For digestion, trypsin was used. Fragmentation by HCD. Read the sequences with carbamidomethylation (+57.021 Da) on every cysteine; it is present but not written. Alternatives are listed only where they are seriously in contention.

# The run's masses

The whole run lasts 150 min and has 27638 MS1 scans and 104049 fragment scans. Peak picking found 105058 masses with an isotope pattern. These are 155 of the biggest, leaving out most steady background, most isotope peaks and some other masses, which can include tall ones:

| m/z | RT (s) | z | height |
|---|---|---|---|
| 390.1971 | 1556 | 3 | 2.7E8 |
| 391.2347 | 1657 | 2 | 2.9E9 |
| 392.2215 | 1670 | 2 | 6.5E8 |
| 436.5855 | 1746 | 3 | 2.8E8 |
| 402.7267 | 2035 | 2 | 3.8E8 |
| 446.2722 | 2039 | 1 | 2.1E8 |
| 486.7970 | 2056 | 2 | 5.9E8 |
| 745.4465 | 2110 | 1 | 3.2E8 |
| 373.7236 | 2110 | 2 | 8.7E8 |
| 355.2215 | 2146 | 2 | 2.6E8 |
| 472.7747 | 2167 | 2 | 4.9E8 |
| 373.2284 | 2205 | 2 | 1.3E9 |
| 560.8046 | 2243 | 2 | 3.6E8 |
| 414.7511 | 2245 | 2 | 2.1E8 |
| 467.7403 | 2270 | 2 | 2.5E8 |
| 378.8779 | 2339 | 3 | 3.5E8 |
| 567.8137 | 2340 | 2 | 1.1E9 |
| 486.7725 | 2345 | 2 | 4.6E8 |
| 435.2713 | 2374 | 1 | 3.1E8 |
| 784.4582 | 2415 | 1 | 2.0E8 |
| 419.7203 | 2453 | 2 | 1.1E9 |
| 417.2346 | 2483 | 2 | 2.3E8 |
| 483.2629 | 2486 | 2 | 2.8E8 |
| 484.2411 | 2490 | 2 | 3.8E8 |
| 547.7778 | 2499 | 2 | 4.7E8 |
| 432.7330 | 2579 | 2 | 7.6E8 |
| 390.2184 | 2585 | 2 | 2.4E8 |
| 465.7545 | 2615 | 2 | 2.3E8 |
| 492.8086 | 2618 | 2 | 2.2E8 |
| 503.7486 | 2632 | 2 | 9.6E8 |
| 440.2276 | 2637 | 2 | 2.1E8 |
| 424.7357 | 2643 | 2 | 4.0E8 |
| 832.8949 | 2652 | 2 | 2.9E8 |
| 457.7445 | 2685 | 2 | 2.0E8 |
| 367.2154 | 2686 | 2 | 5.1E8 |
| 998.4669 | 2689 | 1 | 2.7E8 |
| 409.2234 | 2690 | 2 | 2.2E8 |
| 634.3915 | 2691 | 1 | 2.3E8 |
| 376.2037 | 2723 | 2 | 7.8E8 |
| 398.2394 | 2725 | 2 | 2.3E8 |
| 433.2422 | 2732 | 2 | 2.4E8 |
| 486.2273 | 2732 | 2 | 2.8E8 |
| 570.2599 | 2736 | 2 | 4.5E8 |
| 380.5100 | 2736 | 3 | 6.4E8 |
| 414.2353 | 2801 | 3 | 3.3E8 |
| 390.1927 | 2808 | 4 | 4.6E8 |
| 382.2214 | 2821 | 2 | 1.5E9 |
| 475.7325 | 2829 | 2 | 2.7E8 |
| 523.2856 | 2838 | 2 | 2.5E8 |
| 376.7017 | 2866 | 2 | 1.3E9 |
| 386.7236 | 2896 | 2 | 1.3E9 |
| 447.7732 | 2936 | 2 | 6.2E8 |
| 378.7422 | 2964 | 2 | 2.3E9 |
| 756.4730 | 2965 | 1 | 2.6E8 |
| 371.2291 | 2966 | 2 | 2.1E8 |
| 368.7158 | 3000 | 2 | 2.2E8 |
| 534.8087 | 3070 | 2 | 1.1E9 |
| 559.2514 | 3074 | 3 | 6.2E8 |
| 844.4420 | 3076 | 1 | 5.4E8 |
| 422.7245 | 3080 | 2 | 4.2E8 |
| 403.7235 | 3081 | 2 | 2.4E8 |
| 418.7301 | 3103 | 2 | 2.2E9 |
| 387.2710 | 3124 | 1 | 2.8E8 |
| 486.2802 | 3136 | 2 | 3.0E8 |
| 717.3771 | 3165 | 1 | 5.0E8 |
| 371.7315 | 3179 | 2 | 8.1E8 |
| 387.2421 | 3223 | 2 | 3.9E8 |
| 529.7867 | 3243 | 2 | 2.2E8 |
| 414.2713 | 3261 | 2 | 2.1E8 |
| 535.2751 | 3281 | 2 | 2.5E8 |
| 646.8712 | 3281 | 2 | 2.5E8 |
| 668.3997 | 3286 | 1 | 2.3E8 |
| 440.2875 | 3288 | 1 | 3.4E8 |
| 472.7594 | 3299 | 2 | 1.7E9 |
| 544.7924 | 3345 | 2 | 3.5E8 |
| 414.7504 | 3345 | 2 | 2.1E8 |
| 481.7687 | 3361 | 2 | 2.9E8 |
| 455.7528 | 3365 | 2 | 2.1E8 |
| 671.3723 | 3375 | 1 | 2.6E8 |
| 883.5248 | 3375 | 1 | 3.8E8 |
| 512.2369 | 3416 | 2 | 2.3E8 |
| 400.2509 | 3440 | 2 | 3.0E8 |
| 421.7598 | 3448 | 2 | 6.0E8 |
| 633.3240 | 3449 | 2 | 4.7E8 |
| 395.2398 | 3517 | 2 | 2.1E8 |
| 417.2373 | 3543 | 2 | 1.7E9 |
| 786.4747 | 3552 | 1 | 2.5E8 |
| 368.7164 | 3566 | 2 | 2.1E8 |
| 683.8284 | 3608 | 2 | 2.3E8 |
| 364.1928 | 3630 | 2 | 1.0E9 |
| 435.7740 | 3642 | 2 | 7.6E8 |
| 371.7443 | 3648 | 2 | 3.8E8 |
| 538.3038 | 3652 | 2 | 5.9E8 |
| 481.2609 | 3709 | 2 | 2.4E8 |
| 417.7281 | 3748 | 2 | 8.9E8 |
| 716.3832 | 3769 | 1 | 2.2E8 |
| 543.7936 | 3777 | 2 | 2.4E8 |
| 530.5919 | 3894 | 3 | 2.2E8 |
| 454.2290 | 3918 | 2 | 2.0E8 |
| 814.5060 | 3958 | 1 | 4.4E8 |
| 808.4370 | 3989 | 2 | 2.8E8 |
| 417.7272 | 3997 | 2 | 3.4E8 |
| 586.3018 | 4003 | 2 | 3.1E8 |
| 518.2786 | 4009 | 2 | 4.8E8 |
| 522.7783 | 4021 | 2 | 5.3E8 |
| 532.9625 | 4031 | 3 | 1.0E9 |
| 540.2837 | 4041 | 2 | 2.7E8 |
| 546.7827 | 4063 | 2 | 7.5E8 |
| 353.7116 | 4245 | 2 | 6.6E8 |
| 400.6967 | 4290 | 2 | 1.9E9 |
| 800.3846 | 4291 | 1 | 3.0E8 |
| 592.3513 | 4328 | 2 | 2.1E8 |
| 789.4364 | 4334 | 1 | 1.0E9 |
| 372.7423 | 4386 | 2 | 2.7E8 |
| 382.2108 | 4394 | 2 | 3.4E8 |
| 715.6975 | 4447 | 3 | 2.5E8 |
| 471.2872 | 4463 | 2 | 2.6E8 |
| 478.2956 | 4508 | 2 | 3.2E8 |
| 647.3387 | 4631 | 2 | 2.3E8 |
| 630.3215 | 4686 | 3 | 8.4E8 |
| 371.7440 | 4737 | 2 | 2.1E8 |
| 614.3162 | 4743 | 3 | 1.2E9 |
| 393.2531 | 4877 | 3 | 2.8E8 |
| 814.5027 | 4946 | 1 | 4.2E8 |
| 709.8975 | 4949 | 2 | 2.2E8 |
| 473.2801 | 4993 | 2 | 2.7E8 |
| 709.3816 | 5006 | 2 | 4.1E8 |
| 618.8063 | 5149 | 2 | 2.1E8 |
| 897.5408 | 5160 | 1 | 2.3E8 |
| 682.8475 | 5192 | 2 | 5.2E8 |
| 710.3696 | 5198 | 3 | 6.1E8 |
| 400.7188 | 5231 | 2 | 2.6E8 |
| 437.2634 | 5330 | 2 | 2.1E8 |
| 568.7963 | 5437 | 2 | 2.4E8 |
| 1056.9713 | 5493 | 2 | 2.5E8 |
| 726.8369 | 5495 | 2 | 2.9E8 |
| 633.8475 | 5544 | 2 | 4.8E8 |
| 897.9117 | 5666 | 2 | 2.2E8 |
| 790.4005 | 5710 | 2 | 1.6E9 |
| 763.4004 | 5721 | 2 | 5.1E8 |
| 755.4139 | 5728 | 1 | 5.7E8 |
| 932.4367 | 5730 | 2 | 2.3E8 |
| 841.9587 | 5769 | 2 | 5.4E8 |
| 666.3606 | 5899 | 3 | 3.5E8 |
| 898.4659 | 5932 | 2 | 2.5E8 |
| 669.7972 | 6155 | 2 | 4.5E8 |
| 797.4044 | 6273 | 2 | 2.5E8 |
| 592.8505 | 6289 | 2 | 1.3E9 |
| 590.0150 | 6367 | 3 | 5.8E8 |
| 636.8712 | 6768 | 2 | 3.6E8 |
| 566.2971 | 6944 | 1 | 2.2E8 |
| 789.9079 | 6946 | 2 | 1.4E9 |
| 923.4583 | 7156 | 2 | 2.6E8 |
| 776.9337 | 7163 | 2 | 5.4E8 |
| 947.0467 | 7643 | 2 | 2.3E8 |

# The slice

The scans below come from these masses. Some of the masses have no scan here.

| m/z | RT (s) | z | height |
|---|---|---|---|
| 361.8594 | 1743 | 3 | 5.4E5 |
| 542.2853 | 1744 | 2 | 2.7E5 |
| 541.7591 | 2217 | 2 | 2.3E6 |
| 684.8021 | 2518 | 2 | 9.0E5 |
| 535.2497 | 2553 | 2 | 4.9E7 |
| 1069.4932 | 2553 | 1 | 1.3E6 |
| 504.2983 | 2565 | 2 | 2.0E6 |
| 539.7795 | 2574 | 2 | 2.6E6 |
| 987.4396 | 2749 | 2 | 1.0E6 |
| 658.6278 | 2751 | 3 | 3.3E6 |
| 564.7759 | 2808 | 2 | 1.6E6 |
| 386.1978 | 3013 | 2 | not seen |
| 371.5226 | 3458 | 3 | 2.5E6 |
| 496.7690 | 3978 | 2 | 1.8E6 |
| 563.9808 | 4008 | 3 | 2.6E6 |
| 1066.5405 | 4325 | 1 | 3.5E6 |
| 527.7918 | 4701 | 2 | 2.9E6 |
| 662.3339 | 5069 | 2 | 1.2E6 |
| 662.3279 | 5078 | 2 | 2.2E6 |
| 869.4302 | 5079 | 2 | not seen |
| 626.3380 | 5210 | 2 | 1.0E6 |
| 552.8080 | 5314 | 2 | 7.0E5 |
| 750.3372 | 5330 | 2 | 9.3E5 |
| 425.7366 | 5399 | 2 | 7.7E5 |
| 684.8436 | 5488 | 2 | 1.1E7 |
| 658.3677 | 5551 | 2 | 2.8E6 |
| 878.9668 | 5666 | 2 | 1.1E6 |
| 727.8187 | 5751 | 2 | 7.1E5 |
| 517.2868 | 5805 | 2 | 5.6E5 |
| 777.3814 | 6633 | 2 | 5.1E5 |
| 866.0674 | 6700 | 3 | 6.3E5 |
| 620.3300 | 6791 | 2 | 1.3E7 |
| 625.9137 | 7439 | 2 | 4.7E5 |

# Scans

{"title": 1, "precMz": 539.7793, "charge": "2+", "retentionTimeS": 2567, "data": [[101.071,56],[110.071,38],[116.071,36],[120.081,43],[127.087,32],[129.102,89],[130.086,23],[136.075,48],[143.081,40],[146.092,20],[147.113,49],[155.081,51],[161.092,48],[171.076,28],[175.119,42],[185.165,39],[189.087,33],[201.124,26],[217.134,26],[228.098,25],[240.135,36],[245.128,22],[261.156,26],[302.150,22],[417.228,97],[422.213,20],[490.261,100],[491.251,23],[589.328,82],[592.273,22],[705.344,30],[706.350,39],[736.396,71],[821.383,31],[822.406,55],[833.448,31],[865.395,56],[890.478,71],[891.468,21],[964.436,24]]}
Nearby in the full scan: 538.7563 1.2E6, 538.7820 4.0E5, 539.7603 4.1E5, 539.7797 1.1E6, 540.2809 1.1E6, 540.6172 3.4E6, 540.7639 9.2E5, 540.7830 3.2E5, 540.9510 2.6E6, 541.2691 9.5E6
Possible sequences:
1) STGPFVTQNK [0.99]
Matched peaks: {"imm Q": 101.071, "imm F": 120.081, "internal-GP-CO": 127.087, "y1-H2O": 129.102, "y1-NH3": 130.086, "y1": 147.113, "internal-GP": 155.081, "a2": 161.092, "b2-H2O": 171.076, "b2": 189.087, "internal-VT": 201.124, "internal-PF-CO": 217.134, "b3-H2O": 228.098, "internal-PF": 245.128, "y2": 261.156, "internal-GPF": 302.150, "y7++": 417.228, "y4": 490.261, "y5": 589.328, "y6": 736.396, "y7": 833.448, "y8": 890.478}

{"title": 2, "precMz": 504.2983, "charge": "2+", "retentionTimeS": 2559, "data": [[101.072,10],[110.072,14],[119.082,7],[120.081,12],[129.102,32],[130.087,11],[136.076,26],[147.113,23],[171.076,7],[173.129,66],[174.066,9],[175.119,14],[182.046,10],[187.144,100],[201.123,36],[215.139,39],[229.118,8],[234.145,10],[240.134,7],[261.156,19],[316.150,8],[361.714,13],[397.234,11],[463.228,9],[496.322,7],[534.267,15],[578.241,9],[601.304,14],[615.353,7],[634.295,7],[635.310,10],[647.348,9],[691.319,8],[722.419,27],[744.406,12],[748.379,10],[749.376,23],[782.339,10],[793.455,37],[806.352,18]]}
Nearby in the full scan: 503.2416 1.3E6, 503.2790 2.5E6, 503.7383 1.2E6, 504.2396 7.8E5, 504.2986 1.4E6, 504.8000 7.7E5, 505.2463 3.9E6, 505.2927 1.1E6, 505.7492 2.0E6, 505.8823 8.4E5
Possible sequences:
1) TIAPEHVIK [0.98]
Matched peaks: {"imm H": 110.072, "y1-H2O": 129.102, "y1-NH3": 130.087, "y1": 147.113, "a2": 187.144, "b2": 215.139, "y6++": 361.714, "y7++": 397.234, "internal-PEHV": 463.228, "y4": 496.322, "y6": 722.419, "y7": 793.455}

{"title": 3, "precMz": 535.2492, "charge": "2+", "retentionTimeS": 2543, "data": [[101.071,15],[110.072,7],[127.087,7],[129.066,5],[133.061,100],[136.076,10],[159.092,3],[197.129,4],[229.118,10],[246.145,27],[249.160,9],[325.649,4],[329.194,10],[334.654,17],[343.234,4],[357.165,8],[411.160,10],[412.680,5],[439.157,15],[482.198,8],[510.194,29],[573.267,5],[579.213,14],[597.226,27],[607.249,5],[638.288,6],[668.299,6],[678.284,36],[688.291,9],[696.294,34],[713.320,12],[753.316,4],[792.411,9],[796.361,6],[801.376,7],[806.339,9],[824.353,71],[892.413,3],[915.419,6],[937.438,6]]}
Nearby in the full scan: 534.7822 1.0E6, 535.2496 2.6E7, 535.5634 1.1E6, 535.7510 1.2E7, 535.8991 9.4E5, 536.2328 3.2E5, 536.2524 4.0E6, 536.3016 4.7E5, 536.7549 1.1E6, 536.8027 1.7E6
Possible sequences:
1) GPNLDEDGPR [0.90]
Matched peaks: {"a2": 127.087, "y3": 329.194, "y5": 573.267, "y6": 688.291, "y7": 801.376, "y8": 915.419}

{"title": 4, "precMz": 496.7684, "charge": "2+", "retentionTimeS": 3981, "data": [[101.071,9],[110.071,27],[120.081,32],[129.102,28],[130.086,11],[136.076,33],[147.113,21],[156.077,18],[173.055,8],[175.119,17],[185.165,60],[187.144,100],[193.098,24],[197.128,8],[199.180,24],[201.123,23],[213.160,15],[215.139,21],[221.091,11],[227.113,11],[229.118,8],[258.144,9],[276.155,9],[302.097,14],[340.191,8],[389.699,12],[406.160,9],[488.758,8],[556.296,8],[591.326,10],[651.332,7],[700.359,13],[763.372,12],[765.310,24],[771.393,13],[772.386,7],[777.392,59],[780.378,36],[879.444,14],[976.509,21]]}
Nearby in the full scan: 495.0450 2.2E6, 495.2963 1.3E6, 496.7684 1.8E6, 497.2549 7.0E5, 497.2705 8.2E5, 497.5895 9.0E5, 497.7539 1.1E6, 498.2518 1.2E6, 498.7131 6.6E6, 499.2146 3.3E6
Possible sequences:
1) LVEEFVEK [0.99]
Matched peaks: {"imm F": 120.081, "y1-H2O": 129.102, "y1-NH3": 130.086, "y1": 147.113, "a2": 185.165, "b2": 213.160, "y2-H2O": 258.144, "y2": 276.155, "internal-EEF": 406.160, "y5": 651.332, "y6": 780.378, "y7": 879.444}

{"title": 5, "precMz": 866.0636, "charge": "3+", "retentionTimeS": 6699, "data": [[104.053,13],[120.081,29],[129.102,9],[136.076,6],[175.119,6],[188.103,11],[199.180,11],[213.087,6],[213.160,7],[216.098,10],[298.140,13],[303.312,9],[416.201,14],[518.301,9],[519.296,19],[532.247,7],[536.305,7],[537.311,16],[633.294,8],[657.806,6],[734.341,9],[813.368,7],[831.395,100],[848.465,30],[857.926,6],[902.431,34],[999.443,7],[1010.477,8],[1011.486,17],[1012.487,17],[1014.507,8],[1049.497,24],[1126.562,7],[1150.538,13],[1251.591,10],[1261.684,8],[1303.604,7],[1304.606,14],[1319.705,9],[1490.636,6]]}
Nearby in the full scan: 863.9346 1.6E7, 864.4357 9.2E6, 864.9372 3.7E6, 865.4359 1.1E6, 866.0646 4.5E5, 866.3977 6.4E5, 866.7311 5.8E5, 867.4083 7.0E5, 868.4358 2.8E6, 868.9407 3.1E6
Possible sequences:
1) NTPAESISDLEGMTTFAPTTGGENR [0.90]
Matched peaks: {"imm M": 104.053, "imm F": 120.081, "y1": 175.119, "a2": 188.103, "b2": 216.098, "internal-PAE": 298.140, "y8++": 416.201, "y5": 532.247, "y6": 633.294, "y7": 734.341, "y8": 831.395, "y9": 902.431, "b10-H2O": 1010.477, "y10": 1049.497, "y11": 1150.538, "y12": 1251.591}

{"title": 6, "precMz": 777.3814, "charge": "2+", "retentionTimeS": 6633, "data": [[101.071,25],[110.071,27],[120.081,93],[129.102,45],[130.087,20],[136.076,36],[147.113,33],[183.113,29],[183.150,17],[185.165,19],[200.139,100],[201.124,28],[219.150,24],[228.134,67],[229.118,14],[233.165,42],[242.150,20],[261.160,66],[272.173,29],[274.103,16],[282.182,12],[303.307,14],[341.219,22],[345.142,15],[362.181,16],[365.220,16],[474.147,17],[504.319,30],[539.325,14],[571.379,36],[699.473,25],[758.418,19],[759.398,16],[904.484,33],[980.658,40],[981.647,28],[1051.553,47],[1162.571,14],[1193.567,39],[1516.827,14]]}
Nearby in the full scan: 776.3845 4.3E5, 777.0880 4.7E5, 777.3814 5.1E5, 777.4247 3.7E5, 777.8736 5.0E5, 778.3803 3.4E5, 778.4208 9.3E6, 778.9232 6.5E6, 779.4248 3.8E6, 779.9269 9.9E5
Possible sequences: not identified

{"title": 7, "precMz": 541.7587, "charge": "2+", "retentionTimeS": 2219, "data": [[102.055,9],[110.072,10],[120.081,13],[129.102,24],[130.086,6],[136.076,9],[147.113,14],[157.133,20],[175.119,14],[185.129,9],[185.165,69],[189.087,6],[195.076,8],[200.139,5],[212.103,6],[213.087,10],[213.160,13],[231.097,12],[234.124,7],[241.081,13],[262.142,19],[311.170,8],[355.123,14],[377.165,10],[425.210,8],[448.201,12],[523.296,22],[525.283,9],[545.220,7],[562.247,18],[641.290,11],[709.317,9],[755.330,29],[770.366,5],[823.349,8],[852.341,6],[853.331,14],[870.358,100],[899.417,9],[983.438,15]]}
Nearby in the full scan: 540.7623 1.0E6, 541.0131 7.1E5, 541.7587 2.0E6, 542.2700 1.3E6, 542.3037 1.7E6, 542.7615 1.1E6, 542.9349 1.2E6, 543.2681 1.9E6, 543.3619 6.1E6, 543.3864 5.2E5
Possible sequences:
1) VIDNSEYSR [0.99]
Matched peaks: {"imm E": 102.055, "imm Y": 136.076, "y1": 175.119, "a2": 185.165, "b2": 213.160, "y3": 425.210, "y5": 641.290, "y6": 755.330, "y7-H2O": 852.341, "y7-NH3": 853.331, "y7": 870.358, "y8": 983.438}

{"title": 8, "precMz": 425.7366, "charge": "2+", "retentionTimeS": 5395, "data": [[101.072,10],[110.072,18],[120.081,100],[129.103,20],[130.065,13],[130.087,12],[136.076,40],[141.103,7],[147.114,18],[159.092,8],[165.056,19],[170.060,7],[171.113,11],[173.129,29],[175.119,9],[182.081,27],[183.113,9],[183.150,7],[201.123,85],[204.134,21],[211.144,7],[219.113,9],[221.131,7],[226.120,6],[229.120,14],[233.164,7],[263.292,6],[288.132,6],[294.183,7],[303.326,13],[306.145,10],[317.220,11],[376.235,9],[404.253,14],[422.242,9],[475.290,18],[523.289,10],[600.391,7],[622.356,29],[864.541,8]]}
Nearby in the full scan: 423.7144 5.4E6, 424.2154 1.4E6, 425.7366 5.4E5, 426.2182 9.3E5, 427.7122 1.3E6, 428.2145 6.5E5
Possible sequences:
1) DLFASIGK [0.98]
Matched peaks: {"imm F": 120.081, "y1-H2O": 129.103, "y1-NH3": 130.087, "y1": 147.114, "internal-IG": 171.113, "a2": 201.123, "y2": 204.134, "internal-FA": 219.113, "b2": 229.120, "internal-FAS": 306.145, "y3": 317.220, "y4": 404.253, "y5": 475.290, "y6": 622.356}

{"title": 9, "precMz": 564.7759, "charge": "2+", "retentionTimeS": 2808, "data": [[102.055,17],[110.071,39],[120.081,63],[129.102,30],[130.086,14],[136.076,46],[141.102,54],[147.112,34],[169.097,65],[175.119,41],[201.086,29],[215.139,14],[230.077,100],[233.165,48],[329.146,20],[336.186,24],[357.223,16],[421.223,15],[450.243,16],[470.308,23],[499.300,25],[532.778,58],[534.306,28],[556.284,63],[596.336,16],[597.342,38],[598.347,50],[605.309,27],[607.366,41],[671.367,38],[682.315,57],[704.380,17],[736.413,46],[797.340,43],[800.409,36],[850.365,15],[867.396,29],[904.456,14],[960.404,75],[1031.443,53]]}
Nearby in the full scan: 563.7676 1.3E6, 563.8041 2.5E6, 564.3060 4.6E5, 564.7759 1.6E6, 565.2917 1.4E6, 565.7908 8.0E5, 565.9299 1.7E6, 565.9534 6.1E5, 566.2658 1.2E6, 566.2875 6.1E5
Possible sequences:
1) DNVEHLVM(ox)R [0.99]
Matched peaks: {"imm E": 102.055, "imm H": 110.071, "y1": 175.119, "b2": 230.077, "b3": 329.146, "y5++": 336.186, "y3-CH4SO": 357.223, "y3": 421.223, "y7++": 450.243, "y4-CH4SO": 470.308, "precursor-CH4SO++": 532.778, "y4": 534.306, "y5-CH4SO": 607.366, "y5": 671.367, "y6-CH4SO": 736.413, "y6": 800.409}

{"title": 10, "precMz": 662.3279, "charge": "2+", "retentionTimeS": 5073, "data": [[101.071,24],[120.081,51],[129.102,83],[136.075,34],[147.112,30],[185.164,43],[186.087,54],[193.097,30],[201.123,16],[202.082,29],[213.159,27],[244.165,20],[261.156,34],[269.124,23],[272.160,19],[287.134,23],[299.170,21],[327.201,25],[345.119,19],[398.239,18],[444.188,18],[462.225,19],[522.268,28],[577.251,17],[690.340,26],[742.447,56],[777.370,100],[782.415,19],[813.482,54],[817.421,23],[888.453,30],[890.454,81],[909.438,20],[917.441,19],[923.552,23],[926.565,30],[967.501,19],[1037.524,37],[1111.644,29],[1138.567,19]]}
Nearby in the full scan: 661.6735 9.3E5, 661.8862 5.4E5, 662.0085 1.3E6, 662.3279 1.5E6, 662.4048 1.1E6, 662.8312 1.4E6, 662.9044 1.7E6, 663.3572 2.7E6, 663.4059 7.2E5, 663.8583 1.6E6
Possible sequences:
1) ANTFLSLDTEGR [0.99]
Matched peaks: {"imm F": 120.081, "b2": 186.087, "b3-H2O": 269.124, "b3": 287.134, "y4": 462.225, "y5": 577.251, "y6": 690.340, "y7": 777.370, "y8": 890.454, "y9": 1037.524, "y10": 1138.567}

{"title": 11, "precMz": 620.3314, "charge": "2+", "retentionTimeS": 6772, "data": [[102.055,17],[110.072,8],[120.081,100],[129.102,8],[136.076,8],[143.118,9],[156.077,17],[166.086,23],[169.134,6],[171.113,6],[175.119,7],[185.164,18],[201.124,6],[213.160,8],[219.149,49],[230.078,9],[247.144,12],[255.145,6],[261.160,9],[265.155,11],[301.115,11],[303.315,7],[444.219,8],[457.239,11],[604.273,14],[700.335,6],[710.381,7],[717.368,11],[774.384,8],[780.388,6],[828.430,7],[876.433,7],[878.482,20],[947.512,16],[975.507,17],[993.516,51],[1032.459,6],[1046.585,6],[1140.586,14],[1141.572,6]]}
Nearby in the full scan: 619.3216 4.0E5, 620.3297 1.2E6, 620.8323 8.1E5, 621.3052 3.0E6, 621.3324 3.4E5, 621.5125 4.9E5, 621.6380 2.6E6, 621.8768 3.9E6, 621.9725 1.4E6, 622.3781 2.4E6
Possible sequences: none found

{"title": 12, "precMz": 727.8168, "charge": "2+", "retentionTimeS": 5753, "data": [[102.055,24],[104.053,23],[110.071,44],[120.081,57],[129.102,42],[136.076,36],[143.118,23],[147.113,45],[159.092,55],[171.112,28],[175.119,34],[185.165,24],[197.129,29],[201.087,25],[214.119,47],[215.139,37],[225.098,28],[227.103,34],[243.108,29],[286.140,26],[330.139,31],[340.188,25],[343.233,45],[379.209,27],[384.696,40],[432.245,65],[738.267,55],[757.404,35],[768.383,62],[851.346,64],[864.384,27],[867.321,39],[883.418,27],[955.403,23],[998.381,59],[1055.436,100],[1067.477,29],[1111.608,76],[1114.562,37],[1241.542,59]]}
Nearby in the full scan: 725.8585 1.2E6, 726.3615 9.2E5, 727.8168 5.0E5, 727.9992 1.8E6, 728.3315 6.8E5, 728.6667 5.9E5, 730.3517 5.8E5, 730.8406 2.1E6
Possible sequences:
1) VNWGFLCQCDR [0.99]
Matched peaks: {"imm F": 120.081, "imm W": 159.092, "y1": 175.119, "b2": 214.119, "y5": 738.267, "y6": 851.346, "y8": 1055.436, "y9": 1241.542}

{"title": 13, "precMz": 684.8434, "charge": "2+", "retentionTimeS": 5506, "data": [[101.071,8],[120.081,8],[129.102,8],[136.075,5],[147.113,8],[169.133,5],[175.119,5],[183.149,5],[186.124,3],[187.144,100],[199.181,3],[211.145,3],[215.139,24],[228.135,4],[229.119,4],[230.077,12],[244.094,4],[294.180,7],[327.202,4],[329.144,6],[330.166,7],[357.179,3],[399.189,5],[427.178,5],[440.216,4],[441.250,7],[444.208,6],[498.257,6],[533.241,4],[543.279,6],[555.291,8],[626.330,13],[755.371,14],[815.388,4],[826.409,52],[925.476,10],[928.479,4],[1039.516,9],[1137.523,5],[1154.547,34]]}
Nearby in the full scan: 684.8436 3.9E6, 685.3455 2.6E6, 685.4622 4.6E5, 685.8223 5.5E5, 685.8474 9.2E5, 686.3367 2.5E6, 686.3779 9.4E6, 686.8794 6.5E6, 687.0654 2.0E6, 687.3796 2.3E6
Possible sequences:
1) TIDNVAEANFFK [0.99]
Matched peaks: {"imm F": 120.081, "y1-H2O": 129.102, "y1": 147.113, "a2": 187.144, "b2": 215.139, "internal-ID": 229.119, "internal-DN": 230.077, "y2": 294.180, "internal-DNV": 329.144, "b3": 330.166, "b4-NH3": 427.178, "y3": 441.250, "b4": 444.208, "b5": 543.279, "y4": 555.291, "y5": 626.330, "y6": 755.371, "y7": 826.409, "y8": 925.476, "y9": 1039.516, "y10-NH3": 1137.523, "y10": 1154.547}

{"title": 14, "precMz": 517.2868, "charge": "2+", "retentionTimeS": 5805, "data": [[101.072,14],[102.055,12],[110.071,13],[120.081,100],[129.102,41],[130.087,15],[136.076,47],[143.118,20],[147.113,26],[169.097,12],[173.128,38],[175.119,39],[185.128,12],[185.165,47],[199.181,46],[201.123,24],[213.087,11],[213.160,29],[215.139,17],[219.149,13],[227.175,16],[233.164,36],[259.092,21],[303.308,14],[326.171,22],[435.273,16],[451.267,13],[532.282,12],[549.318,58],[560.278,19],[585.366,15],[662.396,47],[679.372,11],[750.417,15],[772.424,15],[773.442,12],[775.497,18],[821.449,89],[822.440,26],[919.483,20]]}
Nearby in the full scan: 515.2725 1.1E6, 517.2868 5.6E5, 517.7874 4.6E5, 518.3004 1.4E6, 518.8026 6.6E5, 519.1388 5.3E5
Possible sequences:
1) EEILNFIR [0.99]
Matched peaks: {"a1": 102.055, "imm F": 120.081, "y1": 175.119, "b2": 259.092, "y3": 435.273, "y4-NH3": 532.282, "y4": 549.318, "y5": 662.396, "y6": 775.497}

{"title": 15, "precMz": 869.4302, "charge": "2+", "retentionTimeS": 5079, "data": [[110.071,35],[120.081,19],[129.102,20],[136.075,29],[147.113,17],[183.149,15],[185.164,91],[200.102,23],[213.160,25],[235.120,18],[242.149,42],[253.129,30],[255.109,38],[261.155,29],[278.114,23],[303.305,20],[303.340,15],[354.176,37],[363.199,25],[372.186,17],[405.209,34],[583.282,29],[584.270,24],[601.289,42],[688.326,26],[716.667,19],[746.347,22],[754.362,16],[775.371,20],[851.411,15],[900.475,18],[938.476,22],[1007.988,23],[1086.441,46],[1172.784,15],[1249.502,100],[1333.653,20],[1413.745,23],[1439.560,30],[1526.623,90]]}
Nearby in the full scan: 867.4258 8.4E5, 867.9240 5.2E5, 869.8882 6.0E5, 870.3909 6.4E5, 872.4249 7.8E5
Possible sequences:
1) LQYFFTHLSPQDNK [0.99]
Matched peaks: {"imm H": 110.071, "imm F": 120.081, "y1-H2O": 129.102, "imm Y": 136.075, "y1": 147.113, "b2": 242.149, "y2": 261.155, "b3": 405.209, "y5-H2O": 583.282, "y5-NH3": 584.270, "y5": 601.289, "y6": 688.326, "y8": 938.476, "y11": 1333.653}

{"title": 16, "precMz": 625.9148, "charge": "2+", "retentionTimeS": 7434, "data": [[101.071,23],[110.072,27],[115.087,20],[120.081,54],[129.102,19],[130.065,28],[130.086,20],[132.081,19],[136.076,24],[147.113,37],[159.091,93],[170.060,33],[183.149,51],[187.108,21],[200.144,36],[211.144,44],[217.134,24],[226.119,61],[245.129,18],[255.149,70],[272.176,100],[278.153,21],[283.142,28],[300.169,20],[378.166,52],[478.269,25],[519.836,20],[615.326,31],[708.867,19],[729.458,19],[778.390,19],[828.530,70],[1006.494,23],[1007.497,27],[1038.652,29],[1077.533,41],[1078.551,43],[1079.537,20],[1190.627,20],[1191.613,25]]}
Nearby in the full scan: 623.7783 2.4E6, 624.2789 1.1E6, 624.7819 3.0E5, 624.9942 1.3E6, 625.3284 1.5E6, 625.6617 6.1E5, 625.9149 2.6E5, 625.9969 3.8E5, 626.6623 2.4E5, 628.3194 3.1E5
Possible sequences:
1) VLPIVLLNTLR [0.60]
Matched peaks: {"y9++": 519.836, "y6": 729.458, "y7": 828.530, "y9": 1038.652}

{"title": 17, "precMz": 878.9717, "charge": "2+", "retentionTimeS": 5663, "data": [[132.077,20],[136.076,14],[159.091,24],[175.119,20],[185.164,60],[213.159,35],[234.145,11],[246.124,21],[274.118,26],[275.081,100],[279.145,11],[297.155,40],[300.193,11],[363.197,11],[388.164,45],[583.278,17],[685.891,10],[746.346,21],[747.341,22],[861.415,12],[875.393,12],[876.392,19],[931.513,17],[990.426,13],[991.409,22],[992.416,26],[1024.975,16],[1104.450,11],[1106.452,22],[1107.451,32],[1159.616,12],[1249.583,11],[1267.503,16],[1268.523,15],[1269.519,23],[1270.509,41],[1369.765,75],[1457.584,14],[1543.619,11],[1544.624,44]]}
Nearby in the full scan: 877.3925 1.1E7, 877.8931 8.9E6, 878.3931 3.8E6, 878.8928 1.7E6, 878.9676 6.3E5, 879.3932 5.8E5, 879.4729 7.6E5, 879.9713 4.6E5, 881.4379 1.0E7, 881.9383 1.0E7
Possible sequences:
1) NCIPIEVNGNSVIISK [0.70]
Matched peaks: {"y2": 234.145, "b2": 275.081, "internal-SVI": 300.193, "b3": 388.164, "y9": 931.513, "y11": 1159.616, "y13": 1369.765}

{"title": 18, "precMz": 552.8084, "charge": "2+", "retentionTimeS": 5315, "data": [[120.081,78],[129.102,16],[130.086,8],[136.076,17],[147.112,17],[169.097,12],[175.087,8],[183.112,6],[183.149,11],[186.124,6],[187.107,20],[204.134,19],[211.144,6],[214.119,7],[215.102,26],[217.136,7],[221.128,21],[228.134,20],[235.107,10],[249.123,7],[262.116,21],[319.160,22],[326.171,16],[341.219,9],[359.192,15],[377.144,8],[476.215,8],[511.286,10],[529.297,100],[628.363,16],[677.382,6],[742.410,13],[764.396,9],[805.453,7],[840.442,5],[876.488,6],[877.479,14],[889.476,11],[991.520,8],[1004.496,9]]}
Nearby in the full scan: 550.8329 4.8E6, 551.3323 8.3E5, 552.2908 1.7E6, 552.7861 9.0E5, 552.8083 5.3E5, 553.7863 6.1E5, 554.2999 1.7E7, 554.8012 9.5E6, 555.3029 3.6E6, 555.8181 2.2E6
Possible sequences:
1) ININQFIDK [0.90]
Matched peaks: {"imm F": 120.081, "y1-H2O": 129.102, "y1-NH3": 130.086, "y1": 147.112, "b2": 228.134, "b3": 341.219, "y6": 764.396, "y7": 877.479, "y8": 991.520}

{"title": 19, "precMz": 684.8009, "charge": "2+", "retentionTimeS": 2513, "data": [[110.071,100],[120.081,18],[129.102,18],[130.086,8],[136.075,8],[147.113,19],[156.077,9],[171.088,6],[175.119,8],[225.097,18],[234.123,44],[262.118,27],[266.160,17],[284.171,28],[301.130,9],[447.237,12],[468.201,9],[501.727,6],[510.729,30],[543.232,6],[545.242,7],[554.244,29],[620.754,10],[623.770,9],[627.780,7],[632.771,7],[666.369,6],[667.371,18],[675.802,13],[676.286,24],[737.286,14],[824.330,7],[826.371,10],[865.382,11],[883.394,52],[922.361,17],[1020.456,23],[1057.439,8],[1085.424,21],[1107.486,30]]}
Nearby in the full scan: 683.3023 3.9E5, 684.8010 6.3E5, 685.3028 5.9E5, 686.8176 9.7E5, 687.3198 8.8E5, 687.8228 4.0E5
Possible sequences:
1) NFSHGSYEYHK [0.99]
Matched peaks: {"imm H": 110.071, "imm F": 120.081, "y1-H2O": 129.102, "y1-NH3": 130.086, "imm Y": 136.075, "y1": 147.113, "internal-SH": 225.097, "a2": 234.123, "b2": 262.118, "y2-H2O": 266.160, "y2": 284.171, "internal-YH": 301.130, "y3": 447.237, "b4-H2O": 468.201, "y8-H2O++": 501.727, "y8++": 510.729, "b5": 543.232, "y9-H2O++": 545.242, "y9++": 554.244, "y10++": 627.780, "precursor-H2O++": 675.802, "precursor-NH3++": 676.286, "y6": 826.371, "y7-H2O": 865.382, "y7": 883.394, "b8": 922.361, "y8": 1020.456, "a9": 1057.439, "b9": 1085.424, "y9": 1107.486}

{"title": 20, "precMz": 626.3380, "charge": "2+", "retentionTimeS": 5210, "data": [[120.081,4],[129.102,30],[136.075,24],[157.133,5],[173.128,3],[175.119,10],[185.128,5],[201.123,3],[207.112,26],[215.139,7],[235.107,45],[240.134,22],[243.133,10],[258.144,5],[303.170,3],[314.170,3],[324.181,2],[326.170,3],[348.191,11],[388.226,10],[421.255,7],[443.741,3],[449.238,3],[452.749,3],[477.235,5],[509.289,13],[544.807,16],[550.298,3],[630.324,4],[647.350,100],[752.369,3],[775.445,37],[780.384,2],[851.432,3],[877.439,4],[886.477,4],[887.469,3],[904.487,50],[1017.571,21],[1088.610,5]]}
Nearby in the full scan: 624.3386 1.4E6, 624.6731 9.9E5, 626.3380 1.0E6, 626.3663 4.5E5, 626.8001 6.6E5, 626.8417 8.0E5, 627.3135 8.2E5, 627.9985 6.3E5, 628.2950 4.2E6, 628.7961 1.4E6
Possible sequences:
1) YAIEKPEVFR [0.99]
Matched peaks: {"imm F": 120.081, "imm Y": 136.075, "internal-AI-CO": 157.133, "y1": 175.119, "internal-AI": 185.128, "a2": 207.112, "internal-IE-CO": 215.139, "b2": 235.107, "internal-EK-H2O": 240.134, "internal-IE": 243.133, "internal-EK": 258.144, "b5++": 303.170, "internal-AIE": 314.170, "y5++": 324.181, "internal-PEV": 326.170, "b3": 348.191, "y6++": 388.226, "y3": 421.255, "y7-H2O++": 443.741, "a4": 449.238, "y7++": 452.749, "b4": 477.235, "y8++": 509.289, "y9++": 544.807, "y4": 550.298, "y5-NH3": 630.324, "y5": 647.350, "y6": 775.445, "y7-H2O": 886.477, "y7-NH3": 887.469, "y7": 904.487, "y8": 1017.571, "y9": 1088.610}

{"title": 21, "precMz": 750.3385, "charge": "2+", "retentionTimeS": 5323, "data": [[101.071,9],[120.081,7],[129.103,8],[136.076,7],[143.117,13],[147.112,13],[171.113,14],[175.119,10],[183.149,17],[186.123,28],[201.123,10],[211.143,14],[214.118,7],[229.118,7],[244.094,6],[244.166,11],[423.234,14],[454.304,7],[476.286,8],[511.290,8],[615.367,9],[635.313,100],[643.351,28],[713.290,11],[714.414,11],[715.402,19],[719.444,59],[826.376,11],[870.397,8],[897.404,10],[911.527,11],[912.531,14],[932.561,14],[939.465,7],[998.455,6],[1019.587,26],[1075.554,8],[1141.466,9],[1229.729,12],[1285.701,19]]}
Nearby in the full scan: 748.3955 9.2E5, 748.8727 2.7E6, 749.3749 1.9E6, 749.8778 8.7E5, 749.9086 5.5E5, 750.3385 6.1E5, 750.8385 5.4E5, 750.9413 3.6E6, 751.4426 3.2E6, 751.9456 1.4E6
Possible sequences:
1) GLSTDEAIDEYMR [0.90]
Matched peaks: {"imm Y": 136.076, "a2": 143.117, "b2": 171.113, "y1": 175.119, "y5": 713.290, "y6": 826.376, "y7": 897.404}

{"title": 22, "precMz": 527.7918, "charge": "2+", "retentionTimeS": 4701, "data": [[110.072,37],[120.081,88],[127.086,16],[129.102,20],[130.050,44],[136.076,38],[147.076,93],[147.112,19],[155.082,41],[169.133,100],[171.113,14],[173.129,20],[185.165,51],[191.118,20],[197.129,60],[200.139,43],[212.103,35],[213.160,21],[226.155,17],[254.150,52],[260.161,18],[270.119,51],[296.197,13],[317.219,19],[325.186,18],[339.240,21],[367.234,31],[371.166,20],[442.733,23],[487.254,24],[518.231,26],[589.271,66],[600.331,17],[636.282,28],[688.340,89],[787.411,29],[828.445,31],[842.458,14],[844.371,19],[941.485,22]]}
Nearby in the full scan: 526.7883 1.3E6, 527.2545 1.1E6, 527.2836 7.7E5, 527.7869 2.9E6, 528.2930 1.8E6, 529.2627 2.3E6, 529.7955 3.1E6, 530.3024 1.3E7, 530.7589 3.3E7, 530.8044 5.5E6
Possible sequences:
1) IGPVVAFTHN [0.90]
Matched peaks: {"imm H": 110.072, "imm F": 120.081, "b2": 171.113, "internal-GPV": 254.150, "y2": 270.119, "internal-PVV": 296.197, "a4": 339.240, "b4": 367.234, "y3": 371.166, "y8++": 442.733, "y4": 518.231, "y5": 589.271, "y6": 688.340, "y7": 787.411, "y9": 941.485}

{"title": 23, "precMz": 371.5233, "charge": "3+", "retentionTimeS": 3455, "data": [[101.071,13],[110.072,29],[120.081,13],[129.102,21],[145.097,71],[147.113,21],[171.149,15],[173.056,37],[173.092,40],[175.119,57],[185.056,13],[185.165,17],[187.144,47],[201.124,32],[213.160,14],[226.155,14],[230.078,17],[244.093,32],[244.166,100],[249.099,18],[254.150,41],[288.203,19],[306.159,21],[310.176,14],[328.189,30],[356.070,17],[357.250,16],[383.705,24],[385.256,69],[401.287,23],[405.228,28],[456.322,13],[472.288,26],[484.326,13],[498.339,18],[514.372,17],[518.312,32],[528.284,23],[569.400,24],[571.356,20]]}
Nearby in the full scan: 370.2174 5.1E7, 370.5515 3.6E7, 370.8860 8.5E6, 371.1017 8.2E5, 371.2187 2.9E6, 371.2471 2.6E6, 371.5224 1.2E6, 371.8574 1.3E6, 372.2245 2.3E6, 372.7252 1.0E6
Against scan 9, the neutral mass is about 15.99 Da lighter. Recurring here: that scan's b2 and y1. Shifted by that mass, divided by the ion's charge: scan 9's y3 to 405.228, y4 to 518.312, y5++ to 328.189.
Possible sequences:
1) DNVEHLVMR [0.99]
Matched peaks: {"imm H": 110.072, "y1": 175.119, "b2": 230.078, "y2": 306.159, "y5++": 328.189, "y6-H2O++": 383.705, "y3": 405.228, "y4": 518.312}

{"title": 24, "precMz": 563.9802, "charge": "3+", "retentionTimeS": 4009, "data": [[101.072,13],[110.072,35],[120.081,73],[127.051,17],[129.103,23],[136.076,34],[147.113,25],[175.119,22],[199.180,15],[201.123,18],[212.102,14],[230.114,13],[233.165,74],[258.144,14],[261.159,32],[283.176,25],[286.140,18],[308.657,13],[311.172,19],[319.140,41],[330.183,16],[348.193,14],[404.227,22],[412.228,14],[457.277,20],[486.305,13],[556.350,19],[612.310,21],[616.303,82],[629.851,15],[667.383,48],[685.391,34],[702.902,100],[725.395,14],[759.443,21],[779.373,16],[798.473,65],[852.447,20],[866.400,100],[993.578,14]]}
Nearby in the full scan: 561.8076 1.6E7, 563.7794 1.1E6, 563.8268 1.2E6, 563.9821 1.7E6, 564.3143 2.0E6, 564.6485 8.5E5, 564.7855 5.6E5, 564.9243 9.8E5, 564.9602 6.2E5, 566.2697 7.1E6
Possible sequences:
1) GDIALRPEILAEHQK [0.99]
Matched peaks: {"imm Q": 101.072, "imm H": 110.072, "y1-H2O": 129.103, "y1": 147.113, "a3": 258.144, "b3": 286.140, "y3": 412.228, "y5": 612.310, "y11++": 667.383, "y12++": 702.902, "y6": 725.395, "y13++": 759.443}

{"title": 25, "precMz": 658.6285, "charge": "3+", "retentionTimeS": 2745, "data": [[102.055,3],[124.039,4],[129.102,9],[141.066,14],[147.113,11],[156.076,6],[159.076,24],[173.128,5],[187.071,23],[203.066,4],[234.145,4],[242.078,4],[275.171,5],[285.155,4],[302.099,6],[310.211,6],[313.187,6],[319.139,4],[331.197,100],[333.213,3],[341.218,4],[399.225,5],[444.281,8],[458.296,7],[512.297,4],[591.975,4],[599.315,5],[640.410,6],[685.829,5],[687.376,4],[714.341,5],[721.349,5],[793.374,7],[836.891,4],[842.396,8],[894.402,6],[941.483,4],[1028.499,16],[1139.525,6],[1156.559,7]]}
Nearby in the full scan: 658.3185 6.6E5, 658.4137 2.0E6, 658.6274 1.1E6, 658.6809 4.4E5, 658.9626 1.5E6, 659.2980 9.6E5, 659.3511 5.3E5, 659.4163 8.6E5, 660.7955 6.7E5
Possible sequences:
1) GEDSGSADVQSVQDHESVK [0.99]
Matched peaks: {"imm E": 102.055, "y1-H2O": 129.102, "y1": 147.113, "a2": 159.076, "b2": 187.071, "b3": 302.099, "y3": 333.213, "y5": 599.315, "y12++": 685.829, "y6": 714.341, "y13++": 721.349, "y15++": 793.374, "y16++": 836.891, "y7": 842.396, "y17++": 894.402, "y9": 1028.499, "y10-NH3": 1139.525, "y10": 1156.559}

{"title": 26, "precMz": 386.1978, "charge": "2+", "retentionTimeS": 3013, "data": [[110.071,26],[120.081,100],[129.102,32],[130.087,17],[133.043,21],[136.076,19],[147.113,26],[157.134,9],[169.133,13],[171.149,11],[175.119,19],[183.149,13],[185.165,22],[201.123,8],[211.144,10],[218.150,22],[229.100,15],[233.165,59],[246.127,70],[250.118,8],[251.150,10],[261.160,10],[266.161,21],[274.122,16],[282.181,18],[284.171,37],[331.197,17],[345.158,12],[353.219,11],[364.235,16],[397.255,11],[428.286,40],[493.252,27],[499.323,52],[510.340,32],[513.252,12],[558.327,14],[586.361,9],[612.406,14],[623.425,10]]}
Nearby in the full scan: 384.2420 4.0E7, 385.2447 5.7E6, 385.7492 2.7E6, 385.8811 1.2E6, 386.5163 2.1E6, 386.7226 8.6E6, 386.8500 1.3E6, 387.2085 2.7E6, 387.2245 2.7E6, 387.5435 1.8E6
Possible sequences: unassigned

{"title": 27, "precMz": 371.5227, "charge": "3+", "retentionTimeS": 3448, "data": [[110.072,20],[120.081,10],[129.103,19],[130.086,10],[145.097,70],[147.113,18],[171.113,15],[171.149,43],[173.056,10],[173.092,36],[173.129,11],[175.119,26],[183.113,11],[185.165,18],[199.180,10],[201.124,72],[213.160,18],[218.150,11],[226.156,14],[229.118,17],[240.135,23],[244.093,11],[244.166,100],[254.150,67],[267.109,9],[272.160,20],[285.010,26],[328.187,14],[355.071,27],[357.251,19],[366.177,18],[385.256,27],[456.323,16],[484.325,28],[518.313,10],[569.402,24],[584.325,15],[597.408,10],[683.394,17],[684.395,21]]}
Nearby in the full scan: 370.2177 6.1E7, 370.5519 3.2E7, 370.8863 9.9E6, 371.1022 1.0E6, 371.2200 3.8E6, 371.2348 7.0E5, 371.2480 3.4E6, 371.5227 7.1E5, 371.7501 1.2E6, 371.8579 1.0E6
The same precursor as scan 23 and at about the same time. Recurring here: scan 23's y1, y4 and y5++.
Possible sequences:
1) DNVEHLVMR [0.90]
Matched peaks: {"imm H": 110.072, "y1": 175.119, "y5++": 328.187, "y4": 518.313}

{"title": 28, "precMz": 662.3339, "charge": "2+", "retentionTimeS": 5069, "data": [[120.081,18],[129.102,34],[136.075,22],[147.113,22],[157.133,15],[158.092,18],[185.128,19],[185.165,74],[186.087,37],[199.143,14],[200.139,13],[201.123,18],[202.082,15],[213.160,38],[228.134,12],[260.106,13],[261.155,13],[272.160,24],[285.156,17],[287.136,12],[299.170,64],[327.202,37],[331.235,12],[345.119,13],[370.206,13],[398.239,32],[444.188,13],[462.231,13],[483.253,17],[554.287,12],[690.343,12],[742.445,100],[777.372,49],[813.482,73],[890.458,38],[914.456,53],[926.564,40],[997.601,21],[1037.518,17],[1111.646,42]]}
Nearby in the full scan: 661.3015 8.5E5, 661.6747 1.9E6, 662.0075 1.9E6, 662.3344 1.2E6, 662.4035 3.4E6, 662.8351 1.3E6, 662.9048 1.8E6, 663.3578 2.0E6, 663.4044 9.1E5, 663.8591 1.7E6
The same precursor as scan 10 and at about the same time. Shared peaks include scan 10's b2, b3, y4, y6, y7, y8 and y9.
Possible sequences:
1) ANTFLSLDTEGR [0.99]
Matched peaks: {"imm F": 120.081, "a2": 158.092, "b2": 186.087, "b3": 287.136, "y4": 462.231, "y6": 690.343, "y7": 777.372, "y8": 890.458, "y9": 1037.518}

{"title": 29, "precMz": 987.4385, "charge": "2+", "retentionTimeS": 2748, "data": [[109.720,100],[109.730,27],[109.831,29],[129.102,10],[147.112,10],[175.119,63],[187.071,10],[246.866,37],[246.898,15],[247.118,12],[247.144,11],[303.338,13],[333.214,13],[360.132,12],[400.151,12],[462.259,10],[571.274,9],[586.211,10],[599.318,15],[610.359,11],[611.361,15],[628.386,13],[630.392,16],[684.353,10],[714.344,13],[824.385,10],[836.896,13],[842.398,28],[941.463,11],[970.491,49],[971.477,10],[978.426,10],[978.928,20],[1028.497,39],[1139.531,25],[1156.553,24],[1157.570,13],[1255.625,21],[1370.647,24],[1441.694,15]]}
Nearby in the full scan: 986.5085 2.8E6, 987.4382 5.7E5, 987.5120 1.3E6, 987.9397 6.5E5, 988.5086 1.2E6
Same neutral mass as scan 25, at another charge and at about the same time. Recurring here: scan 25's y1, y3, y5, y6, y7, y9, y10 and y16++.
Possible sequences:
1) GEDSGSADVQSVQDHESVK [0.99]
Matched peaks: {"y1-H2O": 129.102, "y1": 147.112, "b2": 187.071, "y3": 333.214, "y4": 462.259, "b7-H2O": 586.211, "y5": 599.318, "y6": 714.344, "y7-H2O": 824.385, "y16++": 836.896, "y7": 842.398, "y8": 941.463, "precursor-H2O++": 978.426, "precursor-NH3++": 978.928, "y9": 1028.497, "y10-NH3": 1139.531, "y10": 1156.553, "y11": 1255.625, "y12": 1370.647, "y13": 1441.694}

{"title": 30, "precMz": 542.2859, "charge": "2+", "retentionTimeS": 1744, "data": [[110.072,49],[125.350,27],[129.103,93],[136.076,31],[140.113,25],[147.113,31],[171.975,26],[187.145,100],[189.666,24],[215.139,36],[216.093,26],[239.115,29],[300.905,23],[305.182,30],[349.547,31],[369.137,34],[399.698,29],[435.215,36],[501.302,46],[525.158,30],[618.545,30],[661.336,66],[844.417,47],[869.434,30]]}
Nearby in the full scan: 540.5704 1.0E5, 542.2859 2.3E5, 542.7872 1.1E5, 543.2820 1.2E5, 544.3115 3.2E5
Possible sequences:
1) TLAHCPVTGK [0.99]
Matched peaks: {"imm H": 110.072, "y1-H2O": 129.103, "y1": 147.113, "a2": 187.145, "b2": 215.139, "y3": 305.182, "y7++": 399.698, "y8++": 435.215, "y5": 501.302, "y6": 661.336, "y8": 869.434}

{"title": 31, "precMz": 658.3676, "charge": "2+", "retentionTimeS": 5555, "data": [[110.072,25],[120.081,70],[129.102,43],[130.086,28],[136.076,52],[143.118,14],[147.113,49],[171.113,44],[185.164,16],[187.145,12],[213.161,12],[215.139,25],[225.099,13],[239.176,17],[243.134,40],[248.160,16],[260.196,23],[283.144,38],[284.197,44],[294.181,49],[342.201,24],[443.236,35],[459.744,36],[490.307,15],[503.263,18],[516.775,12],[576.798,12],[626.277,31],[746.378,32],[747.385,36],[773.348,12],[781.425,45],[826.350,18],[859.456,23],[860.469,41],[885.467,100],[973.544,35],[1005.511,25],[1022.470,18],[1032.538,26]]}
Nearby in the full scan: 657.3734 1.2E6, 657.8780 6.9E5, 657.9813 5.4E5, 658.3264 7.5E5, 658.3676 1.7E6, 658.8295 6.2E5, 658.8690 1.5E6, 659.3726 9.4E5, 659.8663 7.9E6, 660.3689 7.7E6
Possible sequences:
1) VAIFPQGEVDIK [0.90]
Matched peaks: {"imm F": 120.081, "y1-H2O": 129.102, "y1-NH3": 130.086, "a2": 143.118, "y1": 147.113, "b2": 171.113, "y2": 260.196, "b3": 284.197, "y8++": 443.236, "y9++": 516.775, "internal-PQGEVD": 626.277, "y8": 885.467, "y9": 1032.538}

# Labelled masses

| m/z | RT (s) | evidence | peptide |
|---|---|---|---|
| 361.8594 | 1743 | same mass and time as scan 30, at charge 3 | TLAHCPVTGK |
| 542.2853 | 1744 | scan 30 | TLAHCPVTGK |
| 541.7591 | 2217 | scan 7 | VIDNSEYSR |
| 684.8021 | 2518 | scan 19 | NFSHGSYEYHK |
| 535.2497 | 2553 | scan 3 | GPNLDEDGPR |
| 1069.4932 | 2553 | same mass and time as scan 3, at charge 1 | GPNLDEDGPR |
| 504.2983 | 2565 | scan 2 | TIAPEHVIK |
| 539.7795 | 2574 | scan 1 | STGPFVTQNK |
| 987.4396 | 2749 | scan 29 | GEDSGSADVQSVQDHESVK |
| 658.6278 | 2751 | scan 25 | GEDSGSADVQSVQDHESVK |
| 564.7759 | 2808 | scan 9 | DNVEHLVM(ox)R |
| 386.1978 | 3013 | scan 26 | unknown |
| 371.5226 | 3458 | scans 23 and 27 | DNVEHLVMR |
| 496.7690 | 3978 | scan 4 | LVEEFVEK |
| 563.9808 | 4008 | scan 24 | GDIALRPEILAEHQK |
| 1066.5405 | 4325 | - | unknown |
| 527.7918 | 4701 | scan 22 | IGPVVAFTHN |
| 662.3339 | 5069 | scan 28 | ANTFLSLDTEGR |
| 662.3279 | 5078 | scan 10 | ANTFLSLDTEGR |
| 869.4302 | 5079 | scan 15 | LQYFFTHLSPQDNK |
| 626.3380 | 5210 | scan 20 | YAIEKPEVFR |
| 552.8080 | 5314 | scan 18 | ININQFIDK |
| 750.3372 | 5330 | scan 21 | GLSTDEAIDEYMR |
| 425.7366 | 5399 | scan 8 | DLFASIGK |
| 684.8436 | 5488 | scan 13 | TIDNVAEANFFK |
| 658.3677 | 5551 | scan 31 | VAIFPQGEVDIK |
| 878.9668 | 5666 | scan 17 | NCIPIEVNGNSVIISK (uncertain) |
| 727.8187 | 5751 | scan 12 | VNWGFLCQCDR |
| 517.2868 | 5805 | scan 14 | EEILNFIR |
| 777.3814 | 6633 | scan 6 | unknown |
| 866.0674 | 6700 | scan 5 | NTPAESISDLEGMTTFAPTTGGENR |
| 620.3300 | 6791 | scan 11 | unknown |
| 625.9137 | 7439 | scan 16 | VLPIVLLNTLR (uncertain) |